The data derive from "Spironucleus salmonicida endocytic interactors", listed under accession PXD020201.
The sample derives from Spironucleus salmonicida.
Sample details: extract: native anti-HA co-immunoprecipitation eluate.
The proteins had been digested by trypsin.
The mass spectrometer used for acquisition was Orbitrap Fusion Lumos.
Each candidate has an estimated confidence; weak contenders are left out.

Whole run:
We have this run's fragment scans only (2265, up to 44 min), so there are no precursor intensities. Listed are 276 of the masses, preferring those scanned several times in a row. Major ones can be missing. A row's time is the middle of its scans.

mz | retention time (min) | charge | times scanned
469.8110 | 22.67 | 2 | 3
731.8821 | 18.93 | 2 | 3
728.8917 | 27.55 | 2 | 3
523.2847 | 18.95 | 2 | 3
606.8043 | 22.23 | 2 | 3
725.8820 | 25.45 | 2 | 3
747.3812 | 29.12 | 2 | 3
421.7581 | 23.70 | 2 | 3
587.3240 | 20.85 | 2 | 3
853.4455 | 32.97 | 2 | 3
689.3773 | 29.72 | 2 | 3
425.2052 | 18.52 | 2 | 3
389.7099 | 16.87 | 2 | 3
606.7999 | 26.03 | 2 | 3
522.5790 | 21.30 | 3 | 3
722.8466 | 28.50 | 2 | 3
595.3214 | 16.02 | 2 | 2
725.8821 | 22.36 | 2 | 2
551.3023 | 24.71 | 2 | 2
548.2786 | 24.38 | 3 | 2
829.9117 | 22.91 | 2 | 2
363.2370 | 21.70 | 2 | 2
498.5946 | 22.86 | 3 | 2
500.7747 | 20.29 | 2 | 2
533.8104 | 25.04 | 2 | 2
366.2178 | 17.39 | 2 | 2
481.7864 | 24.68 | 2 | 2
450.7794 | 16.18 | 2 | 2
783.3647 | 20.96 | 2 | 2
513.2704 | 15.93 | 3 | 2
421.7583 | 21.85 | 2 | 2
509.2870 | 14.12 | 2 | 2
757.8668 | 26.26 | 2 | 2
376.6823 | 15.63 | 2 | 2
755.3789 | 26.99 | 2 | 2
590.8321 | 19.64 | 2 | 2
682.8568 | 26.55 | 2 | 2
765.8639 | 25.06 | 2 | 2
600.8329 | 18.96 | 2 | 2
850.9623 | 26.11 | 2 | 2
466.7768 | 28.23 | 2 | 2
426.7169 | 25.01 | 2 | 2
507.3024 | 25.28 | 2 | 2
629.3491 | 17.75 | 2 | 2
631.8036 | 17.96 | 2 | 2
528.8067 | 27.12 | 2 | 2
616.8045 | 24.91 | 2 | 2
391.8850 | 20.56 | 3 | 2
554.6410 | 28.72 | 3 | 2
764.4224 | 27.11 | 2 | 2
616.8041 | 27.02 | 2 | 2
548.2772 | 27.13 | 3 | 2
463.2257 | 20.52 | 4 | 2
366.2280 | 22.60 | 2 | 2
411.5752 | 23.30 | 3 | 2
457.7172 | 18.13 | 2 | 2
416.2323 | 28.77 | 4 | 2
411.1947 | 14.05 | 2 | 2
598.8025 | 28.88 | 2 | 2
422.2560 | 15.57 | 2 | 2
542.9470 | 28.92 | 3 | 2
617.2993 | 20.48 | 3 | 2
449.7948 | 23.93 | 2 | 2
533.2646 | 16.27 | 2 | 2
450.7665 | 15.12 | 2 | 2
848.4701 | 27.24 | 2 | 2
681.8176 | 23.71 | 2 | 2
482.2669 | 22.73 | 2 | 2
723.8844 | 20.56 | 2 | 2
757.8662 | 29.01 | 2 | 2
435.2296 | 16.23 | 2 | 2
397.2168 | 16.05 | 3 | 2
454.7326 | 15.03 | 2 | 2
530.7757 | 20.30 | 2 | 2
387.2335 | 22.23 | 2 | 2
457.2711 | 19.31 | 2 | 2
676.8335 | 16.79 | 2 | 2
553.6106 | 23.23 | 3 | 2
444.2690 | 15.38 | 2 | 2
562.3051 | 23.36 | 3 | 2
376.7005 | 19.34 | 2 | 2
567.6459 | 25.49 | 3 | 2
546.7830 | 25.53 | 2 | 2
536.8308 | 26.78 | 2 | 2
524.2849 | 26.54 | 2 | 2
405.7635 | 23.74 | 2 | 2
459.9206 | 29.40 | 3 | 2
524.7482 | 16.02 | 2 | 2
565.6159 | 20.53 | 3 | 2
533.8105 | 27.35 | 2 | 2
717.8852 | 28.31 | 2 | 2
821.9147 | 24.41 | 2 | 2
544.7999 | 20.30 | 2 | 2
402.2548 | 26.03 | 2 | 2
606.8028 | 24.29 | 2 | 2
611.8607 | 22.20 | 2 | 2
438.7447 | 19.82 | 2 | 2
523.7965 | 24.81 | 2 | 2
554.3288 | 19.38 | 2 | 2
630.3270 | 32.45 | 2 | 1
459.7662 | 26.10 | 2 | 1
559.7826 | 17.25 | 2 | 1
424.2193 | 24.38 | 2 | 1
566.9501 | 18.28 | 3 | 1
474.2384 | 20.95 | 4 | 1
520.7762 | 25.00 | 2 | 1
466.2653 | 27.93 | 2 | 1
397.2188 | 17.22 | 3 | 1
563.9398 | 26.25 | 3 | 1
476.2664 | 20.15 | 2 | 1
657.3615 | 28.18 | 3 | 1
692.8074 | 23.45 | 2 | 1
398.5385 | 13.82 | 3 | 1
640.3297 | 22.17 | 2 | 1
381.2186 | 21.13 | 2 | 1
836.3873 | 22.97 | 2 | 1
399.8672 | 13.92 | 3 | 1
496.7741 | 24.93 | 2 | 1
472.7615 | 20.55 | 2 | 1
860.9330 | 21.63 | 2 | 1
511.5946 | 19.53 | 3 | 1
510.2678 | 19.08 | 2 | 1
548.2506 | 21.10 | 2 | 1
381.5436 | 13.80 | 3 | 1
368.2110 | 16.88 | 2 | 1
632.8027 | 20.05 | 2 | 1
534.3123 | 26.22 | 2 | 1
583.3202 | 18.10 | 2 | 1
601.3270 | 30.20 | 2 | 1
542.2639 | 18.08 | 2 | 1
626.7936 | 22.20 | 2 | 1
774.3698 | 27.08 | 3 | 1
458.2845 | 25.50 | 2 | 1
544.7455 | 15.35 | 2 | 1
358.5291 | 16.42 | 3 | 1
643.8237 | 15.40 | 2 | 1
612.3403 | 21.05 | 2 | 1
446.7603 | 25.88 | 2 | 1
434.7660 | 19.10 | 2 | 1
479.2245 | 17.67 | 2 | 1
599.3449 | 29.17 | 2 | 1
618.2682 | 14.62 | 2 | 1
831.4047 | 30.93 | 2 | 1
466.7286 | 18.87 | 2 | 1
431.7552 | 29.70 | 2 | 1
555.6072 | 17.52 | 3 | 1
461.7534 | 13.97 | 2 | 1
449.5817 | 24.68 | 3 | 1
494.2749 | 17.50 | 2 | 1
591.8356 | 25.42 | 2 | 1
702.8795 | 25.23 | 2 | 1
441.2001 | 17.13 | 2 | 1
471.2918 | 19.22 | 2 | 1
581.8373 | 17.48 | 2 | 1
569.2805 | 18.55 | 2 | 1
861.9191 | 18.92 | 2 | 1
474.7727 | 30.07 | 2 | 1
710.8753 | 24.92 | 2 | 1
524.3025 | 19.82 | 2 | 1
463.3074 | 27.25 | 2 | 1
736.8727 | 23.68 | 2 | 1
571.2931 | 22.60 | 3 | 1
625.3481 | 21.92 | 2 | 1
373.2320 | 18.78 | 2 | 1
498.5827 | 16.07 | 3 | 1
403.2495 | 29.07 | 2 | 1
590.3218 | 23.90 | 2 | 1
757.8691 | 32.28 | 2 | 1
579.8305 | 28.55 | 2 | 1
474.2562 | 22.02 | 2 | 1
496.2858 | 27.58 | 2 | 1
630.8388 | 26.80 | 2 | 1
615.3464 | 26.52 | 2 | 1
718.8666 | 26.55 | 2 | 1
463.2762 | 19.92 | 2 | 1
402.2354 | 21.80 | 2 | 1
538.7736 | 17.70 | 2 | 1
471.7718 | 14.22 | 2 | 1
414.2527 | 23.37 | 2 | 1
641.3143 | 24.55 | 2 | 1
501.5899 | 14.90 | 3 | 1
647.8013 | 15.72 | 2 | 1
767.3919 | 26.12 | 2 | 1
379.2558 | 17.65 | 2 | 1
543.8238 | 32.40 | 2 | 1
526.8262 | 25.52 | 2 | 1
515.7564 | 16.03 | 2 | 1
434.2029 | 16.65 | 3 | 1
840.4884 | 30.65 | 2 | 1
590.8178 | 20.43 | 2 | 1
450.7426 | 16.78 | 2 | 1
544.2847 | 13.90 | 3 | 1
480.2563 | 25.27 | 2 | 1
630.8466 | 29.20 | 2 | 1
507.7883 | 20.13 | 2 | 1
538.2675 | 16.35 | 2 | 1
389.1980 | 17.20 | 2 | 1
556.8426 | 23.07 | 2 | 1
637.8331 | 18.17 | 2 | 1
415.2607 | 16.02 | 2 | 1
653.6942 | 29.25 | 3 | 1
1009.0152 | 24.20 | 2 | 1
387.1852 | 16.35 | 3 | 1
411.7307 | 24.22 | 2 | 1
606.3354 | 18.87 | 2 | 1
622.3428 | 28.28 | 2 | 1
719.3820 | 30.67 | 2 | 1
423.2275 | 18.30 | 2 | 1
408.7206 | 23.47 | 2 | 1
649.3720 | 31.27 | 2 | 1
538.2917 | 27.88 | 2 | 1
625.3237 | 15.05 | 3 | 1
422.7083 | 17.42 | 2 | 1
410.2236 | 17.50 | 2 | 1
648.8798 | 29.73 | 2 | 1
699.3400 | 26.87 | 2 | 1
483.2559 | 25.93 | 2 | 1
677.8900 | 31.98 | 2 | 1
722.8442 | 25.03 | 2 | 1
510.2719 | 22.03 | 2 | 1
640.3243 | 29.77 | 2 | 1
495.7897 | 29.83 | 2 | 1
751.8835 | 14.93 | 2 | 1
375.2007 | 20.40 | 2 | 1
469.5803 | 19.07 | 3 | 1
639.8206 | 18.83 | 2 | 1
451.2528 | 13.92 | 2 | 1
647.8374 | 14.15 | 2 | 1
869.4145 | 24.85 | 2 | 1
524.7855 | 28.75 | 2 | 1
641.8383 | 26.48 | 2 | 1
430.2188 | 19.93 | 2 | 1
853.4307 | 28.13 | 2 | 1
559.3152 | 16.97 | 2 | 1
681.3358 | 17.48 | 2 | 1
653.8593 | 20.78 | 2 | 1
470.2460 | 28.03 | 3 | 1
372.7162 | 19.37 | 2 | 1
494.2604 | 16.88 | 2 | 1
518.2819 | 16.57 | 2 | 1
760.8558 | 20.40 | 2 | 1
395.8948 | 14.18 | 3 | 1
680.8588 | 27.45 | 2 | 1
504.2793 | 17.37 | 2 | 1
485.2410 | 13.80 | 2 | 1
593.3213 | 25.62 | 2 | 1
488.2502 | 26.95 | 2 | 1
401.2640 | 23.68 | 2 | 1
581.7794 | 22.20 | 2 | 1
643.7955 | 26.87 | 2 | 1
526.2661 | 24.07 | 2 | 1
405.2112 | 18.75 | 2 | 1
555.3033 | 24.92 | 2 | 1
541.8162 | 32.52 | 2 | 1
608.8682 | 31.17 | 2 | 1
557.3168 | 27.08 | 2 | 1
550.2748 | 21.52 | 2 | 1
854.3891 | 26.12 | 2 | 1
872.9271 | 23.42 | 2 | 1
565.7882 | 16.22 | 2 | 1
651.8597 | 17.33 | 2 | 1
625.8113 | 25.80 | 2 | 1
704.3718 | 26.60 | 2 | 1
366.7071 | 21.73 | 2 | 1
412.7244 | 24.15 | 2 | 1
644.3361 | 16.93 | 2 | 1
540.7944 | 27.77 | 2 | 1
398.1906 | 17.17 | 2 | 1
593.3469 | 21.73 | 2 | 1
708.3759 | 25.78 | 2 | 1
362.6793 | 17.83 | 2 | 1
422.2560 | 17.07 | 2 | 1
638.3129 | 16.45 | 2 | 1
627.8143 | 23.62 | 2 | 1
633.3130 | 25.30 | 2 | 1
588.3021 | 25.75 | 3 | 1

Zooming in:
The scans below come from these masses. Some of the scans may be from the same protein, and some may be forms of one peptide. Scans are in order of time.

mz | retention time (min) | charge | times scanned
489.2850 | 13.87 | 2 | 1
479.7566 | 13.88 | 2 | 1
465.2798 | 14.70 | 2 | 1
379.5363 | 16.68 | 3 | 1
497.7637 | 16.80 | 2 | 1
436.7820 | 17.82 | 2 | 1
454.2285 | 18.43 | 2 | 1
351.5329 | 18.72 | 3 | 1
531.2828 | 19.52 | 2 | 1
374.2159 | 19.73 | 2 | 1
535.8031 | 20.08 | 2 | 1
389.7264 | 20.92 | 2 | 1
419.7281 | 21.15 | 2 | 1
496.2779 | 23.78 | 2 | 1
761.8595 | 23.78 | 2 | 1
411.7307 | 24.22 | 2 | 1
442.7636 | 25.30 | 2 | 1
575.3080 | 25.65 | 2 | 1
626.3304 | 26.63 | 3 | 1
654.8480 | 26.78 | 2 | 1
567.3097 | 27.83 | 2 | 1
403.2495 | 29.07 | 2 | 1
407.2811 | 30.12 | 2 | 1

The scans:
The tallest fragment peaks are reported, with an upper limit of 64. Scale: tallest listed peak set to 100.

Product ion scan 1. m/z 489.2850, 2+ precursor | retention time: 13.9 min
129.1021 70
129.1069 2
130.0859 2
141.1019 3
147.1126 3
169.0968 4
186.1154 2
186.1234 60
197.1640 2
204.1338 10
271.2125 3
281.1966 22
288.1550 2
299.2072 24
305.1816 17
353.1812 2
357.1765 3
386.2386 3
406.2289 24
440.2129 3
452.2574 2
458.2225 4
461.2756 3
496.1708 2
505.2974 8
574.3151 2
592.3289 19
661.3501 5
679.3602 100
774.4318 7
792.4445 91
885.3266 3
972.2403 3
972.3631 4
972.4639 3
Peak assignments: y_1 +K (147.1126), y_2 +G (204.1338), y_3 +T (305.1816), y_4 +T (406.2289), y_5 +V (505.2974), y_6 +S (592.3289), y_7 +S (679.3602), y_8 +I (792.4445), b_2 +GK (186.1234), b_3 +I (299.2072), b_4 +S (386.2386), b_8 (774.4318), y_1-H2O (129.1021), y_1-NH3 (130.0859), y_3-NH3 (288.1550), y_6-H2O (574.3151), y_7-H2O (661.3501), y_9-NH3++ (452.2574), b_2-NH3 (169.0968), b_3-H2O (281.1966), a_3 (271.2125)
Proposed peptide: GKISSVTTGK (very high)
Source protein: Protein kinase domain-containing protein (SS50377_18364, V6LC62)

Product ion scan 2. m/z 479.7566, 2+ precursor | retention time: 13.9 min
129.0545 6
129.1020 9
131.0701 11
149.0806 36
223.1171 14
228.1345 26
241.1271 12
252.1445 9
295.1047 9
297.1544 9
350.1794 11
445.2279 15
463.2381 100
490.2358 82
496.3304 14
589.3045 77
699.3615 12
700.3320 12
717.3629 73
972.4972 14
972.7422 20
Peak assignments: y_4 (490.2358), y_5 +V (589.3045), y_6 +Q (717.3629), y_6-H2O (699.3615), y_6-NH3 (700.3320), y_6-H2O++ (350.1794), internal VQ (228.1345)
Proposed peptide: AAVQVSNNR (high)
Source protein: Protein kinase domain-containing protein (SS50377_18364, V6LC62)

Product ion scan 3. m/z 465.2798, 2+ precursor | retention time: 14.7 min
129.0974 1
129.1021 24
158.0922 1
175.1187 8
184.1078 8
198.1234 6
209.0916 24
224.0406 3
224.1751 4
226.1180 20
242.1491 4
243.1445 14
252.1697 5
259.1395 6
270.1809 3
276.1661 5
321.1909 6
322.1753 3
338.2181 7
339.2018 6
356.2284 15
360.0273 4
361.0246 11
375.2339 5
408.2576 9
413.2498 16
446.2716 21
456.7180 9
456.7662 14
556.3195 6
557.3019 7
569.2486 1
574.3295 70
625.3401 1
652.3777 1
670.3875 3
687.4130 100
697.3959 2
Peak assignments: y_1 +R (175.1187), y_2 +T (276.1661), y_3 +V (375.2339), y_4 +A (446.2716), y_5 +Q (574.3295), y_6 +L (687.4130), y_7++ +K (408.2576), b_2 +NK (243.1445), b_3 +L (356.2284), y_1-NH3 (158.0922), y_2-NH3 (259.1395), y_5-H2O (556.3195), y_5-NH3 (557.3019), y_6-NH3 (670.3875), b_2-NH3 (226.1180), b_3-H2O (338.2181), b_3-NH3 (339.2018), precursor-NH3++ (456.7662), internal LQ (242.1491)
Proposed peptide: NKLQAVTR (very high)
Source protein: Protein kinase domain-containing protein (SS50377_18364, V6LC62)

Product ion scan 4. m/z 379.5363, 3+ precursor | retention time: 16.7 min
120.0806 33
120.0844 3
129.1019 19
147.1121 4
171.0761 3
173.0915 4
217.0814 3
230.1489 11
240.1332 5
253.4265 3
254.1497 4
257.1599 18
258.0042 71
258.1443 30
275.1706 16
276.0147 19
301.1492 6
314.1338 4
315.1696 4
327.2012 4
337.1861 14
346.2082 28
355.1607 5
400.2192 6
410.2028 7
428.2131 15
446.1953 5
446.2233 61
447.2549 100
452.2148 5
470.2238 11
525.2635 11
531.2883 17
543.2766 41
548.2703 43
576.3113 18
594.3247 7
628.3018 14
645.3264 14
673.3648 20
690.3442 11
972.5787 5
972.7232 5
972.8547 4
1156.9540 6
Peak assignments: y_1 +K (147.1121), y_2 +Q (275.1706), y_3 +A (346.2082), y_4 +T (447.2549), y_5 +F (594.3247), b_2 +TK (230.1489), b_4 +TD (446.2233), b_5 +P (543.2766), b_6 +F (690.3442), y_1-H2O (129.1019), y_2-H2O (257.1599), y_2-NH3 (258.1443), y_5-H2O (576.3113), y_6-H2O (673.3648), y_6-H2O++ (337.1861), b_4-H2O (428.2131), b_5-H2O (525.2635), internal TA (173.0915), internal TD (217.0814), internal TAQ (301.1492), internal TDP (314.1338), immonium F (120.0806)
Proposed peptide: TKTDPFTAQK (very high)
Source protein: Protein kinase domain-containing protein (SS50377_18364, V6LC62)

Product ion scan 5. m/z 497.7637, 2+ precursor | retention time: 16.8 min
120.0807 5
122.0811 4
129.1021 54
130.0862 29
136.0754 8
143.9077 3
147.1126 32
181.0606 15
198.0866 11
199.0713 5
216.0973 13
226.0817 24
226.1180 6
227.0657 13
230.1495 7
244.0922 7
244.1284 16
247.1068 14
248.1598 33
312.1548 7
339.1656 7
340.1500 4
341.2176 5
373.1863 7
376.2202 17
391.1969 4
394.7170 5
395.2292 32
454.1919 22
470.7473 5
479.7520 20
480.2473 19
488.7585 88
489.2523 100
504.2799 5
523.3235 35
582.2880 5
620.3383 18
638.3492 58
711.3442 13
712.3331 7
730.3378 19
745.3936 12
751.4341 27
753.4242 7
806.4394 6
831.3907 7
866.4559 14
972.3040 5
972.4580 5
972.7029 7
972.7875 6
Peak assignments: y_1 +K (147.1126), y_2 +T (248.1598), y_3 +F (395.2292), y_4 +K (523.3235), y_5 +D (638.3492), y_6 +I (751.4341), y_6++ (376.2202), y_7 +D (866.4559), b_2 +QD (244.0922), y_1-H2O (129.1021), y_1-NH3 (130.0862), y_2-H2O (230.1495), y_5-H2O (620.3383), b_2-H2O (226.0817), b_2-NH3 (227.0657), b_3-H2O (339.1656), b_3-NH3 (340.1500), b_4-H2O (454.1919), b_5-H2O (582.2880), b_6-NH3 (730.3378), b_7-NH3 (831.3907), a_2 (216.0973), precursor-H2O++ (488.7585), precursor-NH3++ (489.2523), internal DK (244.1284), internal DKF (391.1969), internal IDKF (504.2799), immonium F (120.0807)
Proposed peptide: QDIDKFTK (very high)
Source protein: Protein kinase domain-containing protein (SS50377_18364, V6LC62)

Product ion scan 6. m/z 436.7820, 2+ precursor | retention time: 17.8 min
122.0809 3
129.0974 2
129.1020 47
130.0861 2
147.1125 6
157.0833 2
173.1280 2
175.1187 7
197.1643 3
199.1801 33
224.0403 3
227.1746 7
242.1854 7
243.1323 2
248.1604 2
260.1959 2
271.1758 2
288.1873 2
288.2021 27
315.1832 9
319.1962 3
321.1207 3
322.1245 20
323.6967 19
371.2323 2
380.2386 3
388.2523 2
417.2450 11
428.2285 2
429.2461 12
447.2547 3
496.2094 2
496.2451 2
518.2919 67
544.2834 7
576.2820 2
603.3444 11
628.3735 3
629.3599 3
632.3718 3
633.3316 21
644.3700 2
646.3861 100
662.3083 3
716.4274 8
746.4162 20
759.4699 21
Peak assignments: y_1 +R (175.1187), y_2 +I (288.2021), y_3 +E (417.2450), y_4 +T (518.2919), y_5 +K (646.3861), y_5++ (323.6967), y_6 +L (759.4699), y_6++ (380.2386), b_2 +LL (227.1746), y_2-NH3 (271.1758), y_5-H2O (628.3735), y_5-NH3 (629.3599), y_5-NH3++ (315.1832), y_6-H2O++ (371.2323), a_2 (199.1801), internal EI (243.1323)
Proposed peptide: LLKTEIR (very high)
Source protein: Protein kinase domain-containing protein (SS50377_18364, V6LC62)
Looks chimeric with: KLWQATK, charge 2, m/z 437.76; its peaks: y_1 (147.1125), b_2 (242.1854), y_2 (248.1604), y_3 (319.1962), y_4 (447.2547), y_5 (633.3316), y_6 (746.4162)

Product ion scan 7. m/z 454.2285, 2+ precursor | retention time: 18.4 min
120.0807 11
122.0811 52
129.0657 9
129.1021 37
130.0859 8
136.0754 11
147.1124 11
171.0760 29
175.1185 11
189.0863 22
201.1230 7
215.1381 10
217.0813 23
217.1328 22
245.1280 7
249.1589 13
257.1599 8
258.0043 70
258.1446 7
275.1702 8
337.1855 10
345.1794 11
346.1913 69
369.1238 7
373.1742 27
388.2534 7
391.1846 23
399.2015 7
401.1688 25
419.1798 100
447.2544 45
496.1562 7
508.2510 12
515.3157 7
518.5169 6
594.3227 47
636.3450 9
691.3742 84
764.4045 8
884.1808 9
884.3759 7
Compared with scan 4, the neutral mass is about 229.14 Da lighter. The peaks in common include scan 4's y_1, y_2, y_4 and y_5. Moved by the same mass: that scan's b_4 to 217.0813 (b_2 here).
Peak assignments: y_1 +K (147.1124), y_2 +Q (275.1702), y_4 +TA (447.2544), y_5 +F (594.3227), y_6 +P (691.3742), y_6++ (346.1913), b_2 +TD (217.0813), y_1-H2O (129.1021), y_1-NH3 (130.0859), y_2-H2O (257.1599), y_2-NH3 (258.1446), y_6-H2O++ (337.1855), a_2 (189.0863), immonium F (120.0807)
Proposed peptide: TDPFTAQK (high)
Source protein: Protein kinase domain-containing protein (SS50377_18364, V6LC62)

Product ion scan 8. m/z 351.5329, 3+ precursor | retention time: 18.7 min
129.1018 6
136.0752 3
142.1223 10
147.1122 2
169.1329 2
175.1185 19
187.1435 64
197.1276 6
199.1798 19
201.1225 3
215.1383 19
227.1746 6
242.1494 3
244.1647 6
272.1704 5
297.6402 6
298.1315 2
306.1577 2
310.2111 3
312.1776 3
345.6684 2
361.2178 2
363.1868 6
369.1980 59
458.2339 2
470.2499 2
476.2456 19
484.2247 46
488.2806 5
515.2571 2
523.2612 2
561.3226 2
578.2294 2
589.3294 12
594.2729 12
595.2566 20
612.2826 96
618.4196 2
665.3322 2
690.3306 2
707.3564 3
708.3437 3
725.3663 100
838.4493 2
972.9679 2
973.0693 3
Peak assignments: y_1 +R (175.1185), y_2 +H (312.1776), y_3 +G (369.1980), y_4 +D (484.2247), y_5 +Q (612.2826), y_6 +I (725.3663), y_6++ (363.1868), y_7 +I (838.4493), y_8++ +T (470.2499), b_2 +IT (215.1383), y_5-H2O (594.2729), y_5-NH3 (595.2566), y_5-H2O++ (297.6402), y_5-NH3++ (298.1315), y_6-H2O (707.3564), y_6-NH3 (708.3437), b_2-H2O (197.1276), b_3-H2O (310.2111), a_2 (187.1435), internal II-CO (199.1798), internal II (227.1746), internal IQ (242.1494)
Proposed peptide: ITIIQDGHR (very high)
Source protein: Protein kinase domain-containing protein (SS50377_18364, V6LC62)

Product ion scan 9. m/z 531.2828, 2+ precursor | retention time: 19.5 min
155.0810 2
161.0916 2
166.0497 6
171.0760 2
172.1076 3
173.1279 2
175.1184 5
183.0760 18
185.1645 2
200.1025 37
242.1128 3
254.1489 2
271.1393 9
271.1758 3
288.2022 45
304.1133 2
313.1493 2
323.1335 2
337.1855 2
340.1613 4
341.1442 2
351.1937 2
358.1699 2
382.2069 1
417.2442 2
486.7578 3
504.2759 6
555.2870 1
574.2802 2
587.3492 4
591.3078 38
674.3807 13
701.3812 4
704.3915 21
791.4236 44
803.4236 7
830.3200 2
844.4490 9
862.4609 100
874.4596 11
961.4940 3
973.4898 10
Peak assignments: y_1 +R (175.1184), y_2 +L (288.2022), y_4 +TD (504.2759), y_5 +S (591.3078), y_6 +I (704.3915), y_7 +S (791.4236), y_8 +A (862.4609), b_2 +AQ (200.1025), b_3 +A (271.1393), b_4 +S (358.1699), y_2-NH3 (271.1758), y_5-NH3 (574.2802), y_8-H2O (844.4490), y_9-NH3 (973.4898), y_9-H2O++ (486.7578), b_2-NH3 (183.0760), b_4-H2O (340.1613), b_4-NH3 (341.1442), a_2 (172.1076), internal STD (304.1133)
Proposed peptide: AQASISTDLR (very high)
Source protein: Protein kinase domain-containing protein (SS50377_18364, V6LC62)
Looks chimeric with: TSAESGILER, charge 2, m/z 531.77; its peaks: y_3 (417.2442), y_5 (587.3492), y_6 (674.3807), y_7 (803.4236), y_8 (874.4596), y_9 (961.4940)

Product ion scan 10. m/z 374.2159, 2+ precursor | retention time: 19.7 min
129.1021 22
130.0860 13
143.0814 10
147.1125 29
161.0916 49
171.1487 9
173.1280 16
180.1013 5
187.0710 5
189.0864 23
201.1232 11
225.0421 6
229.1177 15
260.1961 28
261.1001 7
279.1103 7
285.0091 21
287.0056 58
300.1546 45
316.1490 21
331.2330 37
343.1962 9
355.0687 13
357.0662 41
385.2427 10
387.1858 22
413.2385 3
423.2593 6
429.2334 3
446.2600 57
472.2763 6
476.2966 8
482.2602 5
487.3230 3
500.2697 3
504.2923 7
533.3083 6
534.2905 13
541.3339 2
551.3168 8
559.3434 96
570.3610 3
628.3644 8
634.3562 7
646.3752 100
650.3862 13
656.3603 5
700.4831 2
Peak assignments: y_1 +K (147.1125), y_2 +L (260.1961), y_3 +A (331.2330), y_4 +D (446.2600), y_5 +L (559.3434), y_6 +S (646.3752), b_2 +TS (189.0864), y_1-H2O (129.1021), y_1-NH3 (130.0860), y_4-NH3 (429.2334), y_5-H2O (541.3339), y_6-H2O (628.3644), a_2 (161.0916), internal SL-CO (173.1280), internal DA (187.0710), internal SL (201.1232), internal LD (229.1177), internal LDA (300.1546), internal SLD (316.1490), internal SLDA (387.1858), internal LDAL (413.2385)
Proposed peptide: TSLDALK (very high)
Source protein: Protein kinase domain-containing protein (SS50377_18364, V6LC62)

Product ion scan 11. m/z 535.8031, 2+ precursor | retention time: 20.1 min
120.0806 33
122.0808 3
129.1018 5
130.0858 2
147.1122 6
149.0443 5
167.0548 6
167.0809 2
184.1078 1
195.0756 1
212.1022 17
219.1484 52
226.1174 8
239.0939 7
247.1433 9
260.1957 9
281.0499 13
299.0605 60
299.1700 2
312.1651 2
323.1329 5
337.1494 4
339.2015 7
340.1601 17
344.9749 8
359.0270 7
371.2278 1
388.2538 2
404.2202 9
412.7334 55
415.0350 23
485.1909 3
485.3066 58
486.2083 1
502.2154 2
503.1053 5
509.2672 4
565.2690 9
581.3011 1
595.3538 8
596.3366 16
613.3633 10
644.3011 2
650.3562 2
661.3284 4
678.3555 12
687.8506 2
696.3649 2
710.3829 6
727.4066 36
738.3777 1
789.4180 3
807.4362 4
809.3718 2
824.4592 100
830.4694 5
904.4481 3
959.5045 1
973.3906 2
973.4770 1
Peak assignments: y_1 +K (147.1122), y_2 +L (260.1957), y_3 +Q (388.2538), y_4 +P (485.3066), y_5 +Q (613.3633), y_6 +N (727.4066), y_7 +P (824.4592), y_7++ (412.7334), b_2 +FV (247.1433), y_1-H2O (129.1018), y_1-NH3 (130.0858), y_3-NH3 (371.2278), y_5-NH3 (596.3366), y_6-NH3 (710.3829), y_7-NH3 (807.4362), y_7-NH3++ (404.2202), a_2 (219.1484), internal PN-CO (184.1078), internal PN (212.1022), internal QP (226.1174), internal PQL (339.2015), internal PNQ (340.1601), internal PNQPQ (565.2690), internal PNQPQL (678.3555), immonium F (120.0806)
Proposed peptide: FVPNQPQLK (very high)
Source protein: Protein kinase domain-containing protein (SS50377_18364, V6LC62)

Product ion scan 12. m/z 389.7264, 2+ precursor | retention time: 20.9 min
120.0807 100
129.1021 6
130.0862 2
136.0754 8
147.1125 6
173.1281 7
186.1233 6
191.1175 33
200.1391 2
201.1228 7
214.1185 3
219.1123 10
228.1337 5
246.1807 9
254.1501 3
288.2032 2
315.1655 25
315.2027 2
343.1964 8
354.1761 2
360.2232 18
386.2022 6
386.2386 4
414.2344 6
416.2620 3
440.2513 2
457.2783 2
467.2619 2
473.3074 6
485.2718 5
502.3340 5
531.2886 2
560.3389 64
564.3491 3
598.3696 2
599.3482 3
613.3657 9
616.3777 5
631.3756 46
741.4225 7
Peak assignments: y_1 +K (147.1125), y_2 +V (246.1807), y_3 +N (360.2232), y_4 +I (473.3074), y_5 +S (560.3389), y_6 +A (631.3756), b_2 +FA (219.1123), y_1-H2O (129.1021), y_1-NH3 (130.0862), y_3-NH3 (343.1964), y_6-H2O (613.3657), a_2 (191.1175), internal SI-CO (173.1281), internal NV-CO (186.1233), internal IN-CO (200.1391), internal SI (201.1228), internal NV (214.1185), internal IN (228.1337), internal SIN (315.1655), internal ASIN (386.2022), internal SINV (414.2344), immonium F (120.0807)
Proposed peptide: FASINVK (very high)
Source protein: Protein kinase domain-containing protein (SS50377_18364, V6LC62)

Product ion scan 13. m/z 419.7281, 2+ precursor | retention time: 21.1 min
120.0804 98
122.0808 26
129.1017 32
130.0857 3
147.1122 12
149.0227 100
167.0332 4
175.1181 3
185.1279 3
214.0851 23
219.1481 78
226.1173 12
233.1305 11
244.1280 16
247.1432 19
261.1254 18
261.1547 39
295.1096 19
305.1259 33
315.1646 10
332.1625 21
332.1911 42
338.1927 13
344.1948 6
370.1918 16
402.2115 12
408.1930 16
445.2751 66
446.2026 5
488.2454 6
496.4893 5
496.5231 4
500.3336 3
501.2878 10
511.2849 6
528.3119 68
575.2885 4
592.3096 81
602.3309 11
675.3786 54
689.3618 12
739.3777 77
Peak assignments: y_1 +K (147.1122), y_2 +N (261.1547), y_3 +A (332.1911), y_4 +L (445.2751), y_5 +M[Oxidation] (592.3096), y_6 +F (739.3777), y_6++ (370.1918), b_2 +VF (247.1432), y_1-H2O (129.1017), y_1-NH3 (130.0857), y_2-NH3 (244.1280), y_3-NH3 (315.1646), y_5-CH4SO (528.3119), y_5-NH3 (575.2885), y_6-CH4SO (675.3786), y_6-CH4SO++ (338.1927), a_2 (219.1481), internal LA (185.1279), internal M[Oxidation]L-CO (233.1305), internal M[Oxidation]L (261.1254), internal FM[Oxidation] (295.1096), internal M[Oxidation]LA (332.1625), internal FM[Oxidation]L (408.1930), internal M[Oxidation]LAN (446.2026), immonium F (120.0804)
Proposed peptide: VFM[Oxidation]LANK (very high)
Source protein: Protein kinase domain-containing protein (SS50377_18364, V6LC62)

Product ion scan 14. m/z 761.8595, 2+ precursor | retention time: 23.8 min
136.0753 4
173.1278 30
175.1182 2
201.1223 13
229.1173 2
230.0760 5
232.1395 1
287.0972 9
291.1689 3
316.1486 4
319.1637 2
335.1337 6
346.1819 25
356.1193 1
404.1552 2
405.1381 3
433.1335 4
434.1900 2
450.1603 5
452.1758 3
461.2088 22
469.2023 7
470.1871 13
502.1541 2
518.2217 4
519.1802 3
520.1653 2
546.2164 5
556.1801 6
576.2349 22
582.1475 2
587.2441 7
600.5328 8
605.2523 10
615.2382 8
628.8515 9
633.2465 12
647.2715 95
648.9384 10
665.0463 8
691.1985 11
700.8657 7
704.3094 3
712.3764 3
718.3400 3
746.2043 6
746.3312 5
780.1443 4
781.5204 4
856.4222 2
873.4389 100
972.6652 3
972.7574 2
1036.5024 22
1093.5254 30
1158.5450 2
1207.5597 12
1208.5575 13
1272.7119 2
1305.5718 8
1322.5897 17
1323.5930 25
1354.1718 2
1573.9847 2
Peak assignments: y_1 +R (175.1182), y_2 +G (232.1395), y_3 +N (346.1819), y_4 +D (461.2088), y_5 +D (576.2349), y_6 +A (647.2715), y_8 +LI (873.4389), y_9 +Y (1036.5024), y_10 +G (1093.5254), y_11 +N (1207.5597), y_12 +D (1322.5897), y_13++ +I (718.3400), b_2 +SI (201.1223), b_3 +D (316.1486), y_12-NH3 (1305.5718), b_5-H2O (469.2023), b_5-NH3 (470.1871), b_6-NH3 (633.2465), b_7-NH3 (746.3312), a_2 (173.1278), internal ID (229.1173), internal DN (230.0760), internal DNG (287.0972), internal NGY (335.1337), internal DNGY (450.1603), immonium Y (136.0753), y_11 13C (1208.5575), y_12 13C (1323.5930)
Proposed peptide: SIDNGYLIADDNGR (very high)
Source protein: Protein kinase domain-containing protein (SS50377_18364, V6LC62)

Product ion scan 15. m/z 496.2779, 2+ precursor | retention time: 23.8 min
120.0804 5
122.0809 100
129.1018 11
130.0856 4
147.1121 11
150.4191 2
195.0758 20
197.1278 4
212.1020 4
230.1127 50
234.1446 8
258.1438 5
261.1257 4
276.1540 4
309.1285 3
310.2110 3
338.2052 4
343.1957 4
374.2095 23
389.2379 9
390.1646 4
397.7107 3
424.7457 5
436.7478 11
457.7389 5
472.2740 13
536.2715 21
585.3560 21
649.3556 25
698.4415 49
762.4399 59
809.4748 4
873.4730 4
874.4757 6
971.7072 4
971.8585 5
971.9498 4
Peak assignments: y_1 +K (147.1121), y_2 +E (276.1540), y_3 +L (389.2379), y_4 +M[Oxidation] (536.2715), y_5 +I (649.3556), y_6 +L (762.4399), b_2 +TQ (230.1127), b_3 +L (343.1957), y_1-H2O (129.1018), y_1-NH3 (130.0856), y_2-H2O (258.1438), y_4-CH4SO (472.2740), y_5-CH4SO (585.3560), y_6-CH4SO (698.4415), y_7-NH3 (873.4730), y_7-H2O++ (436.7478), b_2-H2O (212.1020), internal IM[Oxidation] (261.1257), internal LIM[Oxidation] (374.2095), internal M[Oxidation]LE (390.1646)
Proposed peptide: TQLIM[Oxidation]LEK (very high)
Source protein: Protein kinase domain-containing protein (SS50377_18364, V6LC62)

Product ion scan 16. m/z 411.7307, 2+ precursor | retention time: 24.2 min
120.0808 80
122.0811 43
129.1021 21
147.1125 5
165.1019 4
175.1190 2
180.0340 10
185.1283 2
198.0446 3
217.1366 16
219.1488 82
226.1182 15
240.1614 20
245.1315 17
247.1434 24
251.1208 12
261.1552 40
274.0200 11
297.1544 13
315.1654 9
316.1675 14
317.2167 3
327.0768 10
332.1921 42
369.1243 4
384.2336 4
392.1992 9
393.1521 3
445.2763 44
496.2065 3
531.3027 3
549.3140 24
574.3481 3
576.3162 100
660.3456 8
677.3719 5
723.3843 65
Against scan 13, this peptide measures about 15.99 Da lighter. Recurring here: scan 13's b_2, y_1, y_2, y_3 and y_4. Shifted by that mass: scan 13's y_5 to 576.3162, y_6 to 723.3843.
Peak assignments: y_1 +K (147.1125), y_2 +N (261.1552), y_3 +A (332.1921), y_4 +L (445.2763), y_5 +M (576.3162), y_6 +F (723.3843), b_2 +VF (247.1434), y_1-H2O (129.1021), y_3-NH3 (315.1654), a_2 (219.1488), internal LA (185.1283), internal ML-CO (217.1366), internal ML (245.1315), internal MLA (316.1675), internal FML (392.1992), immonium F (120.0808)
Proposed peptide: VFMLANK (very high)
Source protein: Protein kinase domain-containing protein (SS50377_18364, V6LC62)

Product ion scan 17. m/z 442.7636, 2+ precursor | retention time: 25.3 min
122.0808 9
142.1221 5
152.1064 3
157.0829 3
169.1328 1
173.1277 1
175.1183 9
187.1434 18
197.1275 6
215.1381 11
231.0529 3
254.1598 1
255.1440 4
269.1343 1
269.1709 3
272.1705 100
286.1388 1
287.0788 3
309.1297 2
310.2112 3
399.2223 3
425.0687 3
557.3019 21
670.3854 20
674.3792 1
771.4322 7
Peak assignments: y_1 +R (175.1183), y_2 +P (272.1705), y_5 +GLD (557.3019), y_6 +I (670.3854), y_7 +T (771.4322), b_2 +LT (215.1381), y_2-H2O (254.1598), y_2-NH3 (255.1440), b_2-H2O (197.1275), b_3-H2O (310.2112), a_2 (187.1434), internal GLD (286.1388), internal IGLD (399.2223)
Proposed peptide: LTIGLDPR (high)
Source protein: Protein kinase domain-containing protein (SS50377_18364, V6LC62)

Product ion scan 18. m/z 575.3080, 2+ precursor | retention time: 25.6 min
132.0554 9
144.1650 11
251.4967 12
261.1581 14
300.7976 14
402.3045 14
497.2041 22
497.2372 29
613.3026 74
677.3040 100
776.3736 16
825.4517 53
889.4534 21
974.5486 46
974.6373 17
Peak assignments: y_6 (677.3040), y_7 +V (776.3736), y_8 +I (889.4534), b_2 +FI (261.1581), y_6-CH4SO (613.3026)
Proposed peptide: FIIVPGSM[Oxidation]NR (high)
Source protein: Protein kinase domain-containing protein (SS50377_18364, V6LC62)

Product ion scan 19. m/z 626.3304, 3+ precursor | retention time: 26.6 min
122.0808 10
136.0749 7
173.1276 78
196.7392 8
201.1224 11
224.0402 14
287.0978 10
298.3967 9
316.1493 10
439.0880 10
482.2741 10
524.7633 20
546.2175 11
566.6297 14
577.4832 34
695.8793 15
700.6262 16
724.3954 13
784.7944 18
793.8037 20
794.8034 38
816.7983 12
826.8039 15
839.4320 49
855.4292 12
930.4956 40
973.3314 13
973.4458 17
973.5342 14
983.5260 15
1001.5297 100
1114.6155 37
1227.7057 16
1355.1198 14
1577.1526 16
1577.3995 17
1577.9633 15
Relative to scan 14, the neutral mass is about 354.26 Da heavier. The peaks in common include scan 14's b_2 and b_3. Moved by the same mass: scan 14's y_5 to 930.4956 (y_8 here), y_6 to 1001.5297 (y_9 here), y_8 to 1227.7057 (y_11 here).
Peak assignments: y_8 (930.4956), y_9 +A (1001.5297), y_10 +I (1114.6155), y_11 +L (1227.7057), y_12++ +Y (695.8793), y_13++ +G (724.3954), b_2 +SI (201.1224), b_3 +D (316.1493), y_9-H2O (983.5260), a_2 (173.1276), internal DNG (287.0978), immonium Y (136.0749)
Proposed peptide: SIDNGYLIADDNGRLLK (very high)
Source protein: Protein kinase domain-containing protein (SS50377_18364, V6LC62)

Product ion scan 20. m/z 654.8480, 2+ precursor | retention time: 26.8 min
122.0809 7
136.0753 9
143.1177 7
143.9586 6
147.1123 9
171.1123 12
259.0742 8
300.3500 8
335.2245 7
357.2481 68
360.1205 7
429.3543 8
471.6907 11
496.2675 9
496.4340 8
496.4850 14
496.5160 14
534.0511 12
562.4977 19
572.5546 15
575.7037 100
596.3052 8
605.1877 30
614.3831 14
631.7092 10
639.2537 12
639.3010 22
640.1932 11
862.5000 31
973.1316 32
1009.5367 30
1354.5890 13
Peak assignments: y_1 +K (147.1123), y_3 +PL (357.2481), y_6 +SGI (614.3831), y_8 +TF (862.5000), y_9 +M[Oxidation] (1009.5367), b_2 +VA (171.1123), y_9-H2O++ (496.2675), y_11-H2O++ (596.3052), a_2 (143.1177)
Proposed peptide: VAEM[Oxidation]TFSGIPLK (very high)
Source protein: Protein kinase domain-containing protein (SS50377_18364, V6LC62)

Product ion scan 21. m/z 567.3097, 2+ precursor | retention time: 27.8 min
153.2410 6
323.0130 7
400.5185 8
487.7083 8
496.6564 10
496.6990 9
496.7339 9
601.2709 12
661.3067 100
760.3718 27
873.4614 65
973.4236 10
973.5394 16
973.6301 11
Against scan 18, this peptide measures about 16.00 Da lighter. Moved by the same mass: scan 18's y_6 to 661.3067, y_7 to 760.3718, y_8 to 873.4614.
Peak assignments: y_6 (661.3067), y_7 +V (760.3718), y_8 +I (873.4614)
Proposed peptide: FIIVPGSMNR (high)
Source protein: Protein kinase domain-containing protein (SS50377_18364, V6LC62)

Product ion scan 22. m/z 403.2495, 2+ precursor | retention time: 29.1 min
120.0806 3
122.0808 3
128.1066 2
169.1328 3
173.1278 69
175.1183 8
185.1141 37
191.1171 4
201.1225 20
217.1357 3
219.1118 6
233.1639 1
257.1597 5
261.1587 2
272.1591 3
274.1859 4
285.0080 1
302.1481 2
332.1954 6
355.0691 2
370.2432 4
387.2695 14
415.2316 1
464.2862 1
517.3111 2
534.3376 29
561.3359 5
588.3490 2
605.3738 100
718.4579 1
Peak assignments: y_1 +R (175.1183), y_2 +V (274.1859), y_3 +L (387.2695), y_4 +F (534.3376), y_5 +A (605.3738), y_6 +L (718.4579), b_2 +SL (201.1225), b_3 +A (272.1591), y_2-NH3 (257.1597), y_3-NH3 (370.2432), y_4-NH3 (517.3111), y_5-NH3 (588.3490), a_2 (173.1278), internal AF-CO (191.1171), internal AF (219.1118), internal FL-CO (233.1639), internal FL (261.1587), internal LAF (332.1954), immonium F (120.0806)
Proposed peptide: SLAFLVR (very high)
Source protein: Protein kinase domain-containing protein (SS50377_18364, V6LC62)

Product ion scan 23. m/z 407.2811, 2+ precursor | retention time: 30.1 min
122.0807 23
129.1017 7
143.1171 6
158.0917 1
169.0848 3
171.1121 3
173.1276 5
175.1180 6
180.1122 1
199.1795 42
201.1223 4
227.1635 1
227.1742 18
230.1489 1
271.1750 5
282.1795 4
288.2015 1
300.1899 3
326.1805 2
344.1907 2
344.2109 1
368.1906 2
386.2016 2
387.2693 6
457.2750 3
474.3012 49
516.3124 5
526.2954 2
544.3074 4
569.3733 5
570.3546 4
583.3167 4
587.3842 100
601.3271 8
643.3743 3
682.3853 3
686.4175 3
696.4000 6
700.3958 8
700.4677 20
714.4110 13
Peak assignments: y_1 +R (175.1180), y_2 +L (288.2015), y_3 +V (387.2693), y_4 +S (474.3012), y_5 +I (587.3842), y_6 +L (700.4677), b_2 +LL (227.1742), y_1-NH3 (158.0917), y_2-NH3 (271.1750), y_4-NH3 (457.2750), y_5-H2O (569.3733), y_5-NH3 (570.3546), a_2 (199.1795), internal IS-CO (173.1276), internal IS (201.1223), internal ISV-H2O (282.1795), internal ISV (300.1899)
Proposed peptide: LLISVLR (very high)
Source protein: Protein kinase domain-containing protein (SS50377_18364, V6LC62)

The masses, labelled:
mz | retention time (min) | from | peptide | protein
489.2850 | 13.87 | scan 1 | GKISSVTTGK | Protein kinase domain-containing protein (V6LC62)
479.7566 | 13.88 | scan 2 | AAVQVSNNR | Protein kinase domain-containing protein (V6LC62)
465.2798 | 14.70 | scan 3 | NKLQAVTR | Protein kinase domain-containing protein (V6LC62)
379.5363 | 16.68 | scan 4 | TKTDPFTAQK | Protein kinase domain-containing protein (V6LC62)
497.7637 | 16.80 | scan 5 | QDIDKFTK | Protein kinase domain-containing protein (V6LC62)
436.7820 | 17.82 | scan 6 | LLKTEIR | Protein kinase domain-containing protein (V6LC62)
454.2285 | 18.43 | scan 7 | TDPFTAQK | Protein kinase domain-containing protein (V6LC62)
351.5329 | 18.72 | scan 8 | ITIIQDGHR | Protein kinase domain-containing protein (V6LC62)
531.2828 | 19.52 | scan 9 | AQASISTDLR | Protein kinase domain-containing protein (V6LC62)
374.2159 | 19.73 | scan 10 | TSLDALK | Protein kinase domain-containing protein (V6LC62)
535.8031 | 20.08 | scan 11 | FVPNQPQLK | Protein kinase domain-containing protein (V6LC62)
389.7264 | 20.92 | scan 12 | FASINVK | Protein kinase domain-containing protein (V6LC62)
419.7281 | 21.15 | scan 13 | VFM[Oxidation]LANK | Protein kinase domain-containing protein (V6LC62)
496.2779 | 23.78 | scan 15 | TQLIM[Oxidation]LEK | Protein kinase domain-containing protein (V6LC62)
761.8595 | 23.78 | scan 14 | SIDNGYLIADDNGR | Protein kinase domain-containing protein (V6LC62)
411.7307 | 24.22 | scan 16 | VFMLANK | Protein kinase domain-containing protein (V6LC62)
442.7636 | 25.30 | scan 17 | LTIGLDPR | Protein kinase domain-containing protein (V6LC62)
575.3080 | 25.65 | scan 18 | FIIVPGSM[Oxidation]NR | Protein kinase domain-containing protein (V6LC62)
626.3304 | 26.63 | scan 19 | SIDNGYLIADDNGRLLK | Protein kinase domain-containing protein (V6LC62)
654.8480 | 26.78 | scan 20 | VAEM[Oxidation]TFSGIPLK | Protein kinase domain-containing protein (V6LC62)
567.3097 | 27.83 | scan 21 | FIIVPGSMNR | Protein kinase domain-containing protein (V6LC62)
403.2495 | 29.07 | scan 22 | SLAFLVR | Protein kinase domain-containing protein (V6LC62)
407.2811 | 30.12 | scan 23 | LLISVLR | Protein kinase domain-containing protein (V6LC62)

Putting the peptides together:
- Scans 1, 2, 3, 4, 5, 6, 7, 8, 9, 10, 11, 12, 13, 14, 15, 16, 17, 18, 19, 20, 21, 22 and 23: 21 peptides of Protein kinase domain-containing protein (SS50377_18364, V6LC62). These scans cover residues 131-140, 155-175, 201-207, 229-249, 363-370, 385-391, 408-415, 444-450, 458-464, 536-552, 619-628, 815-822 and 948-983 of its 1392 residues.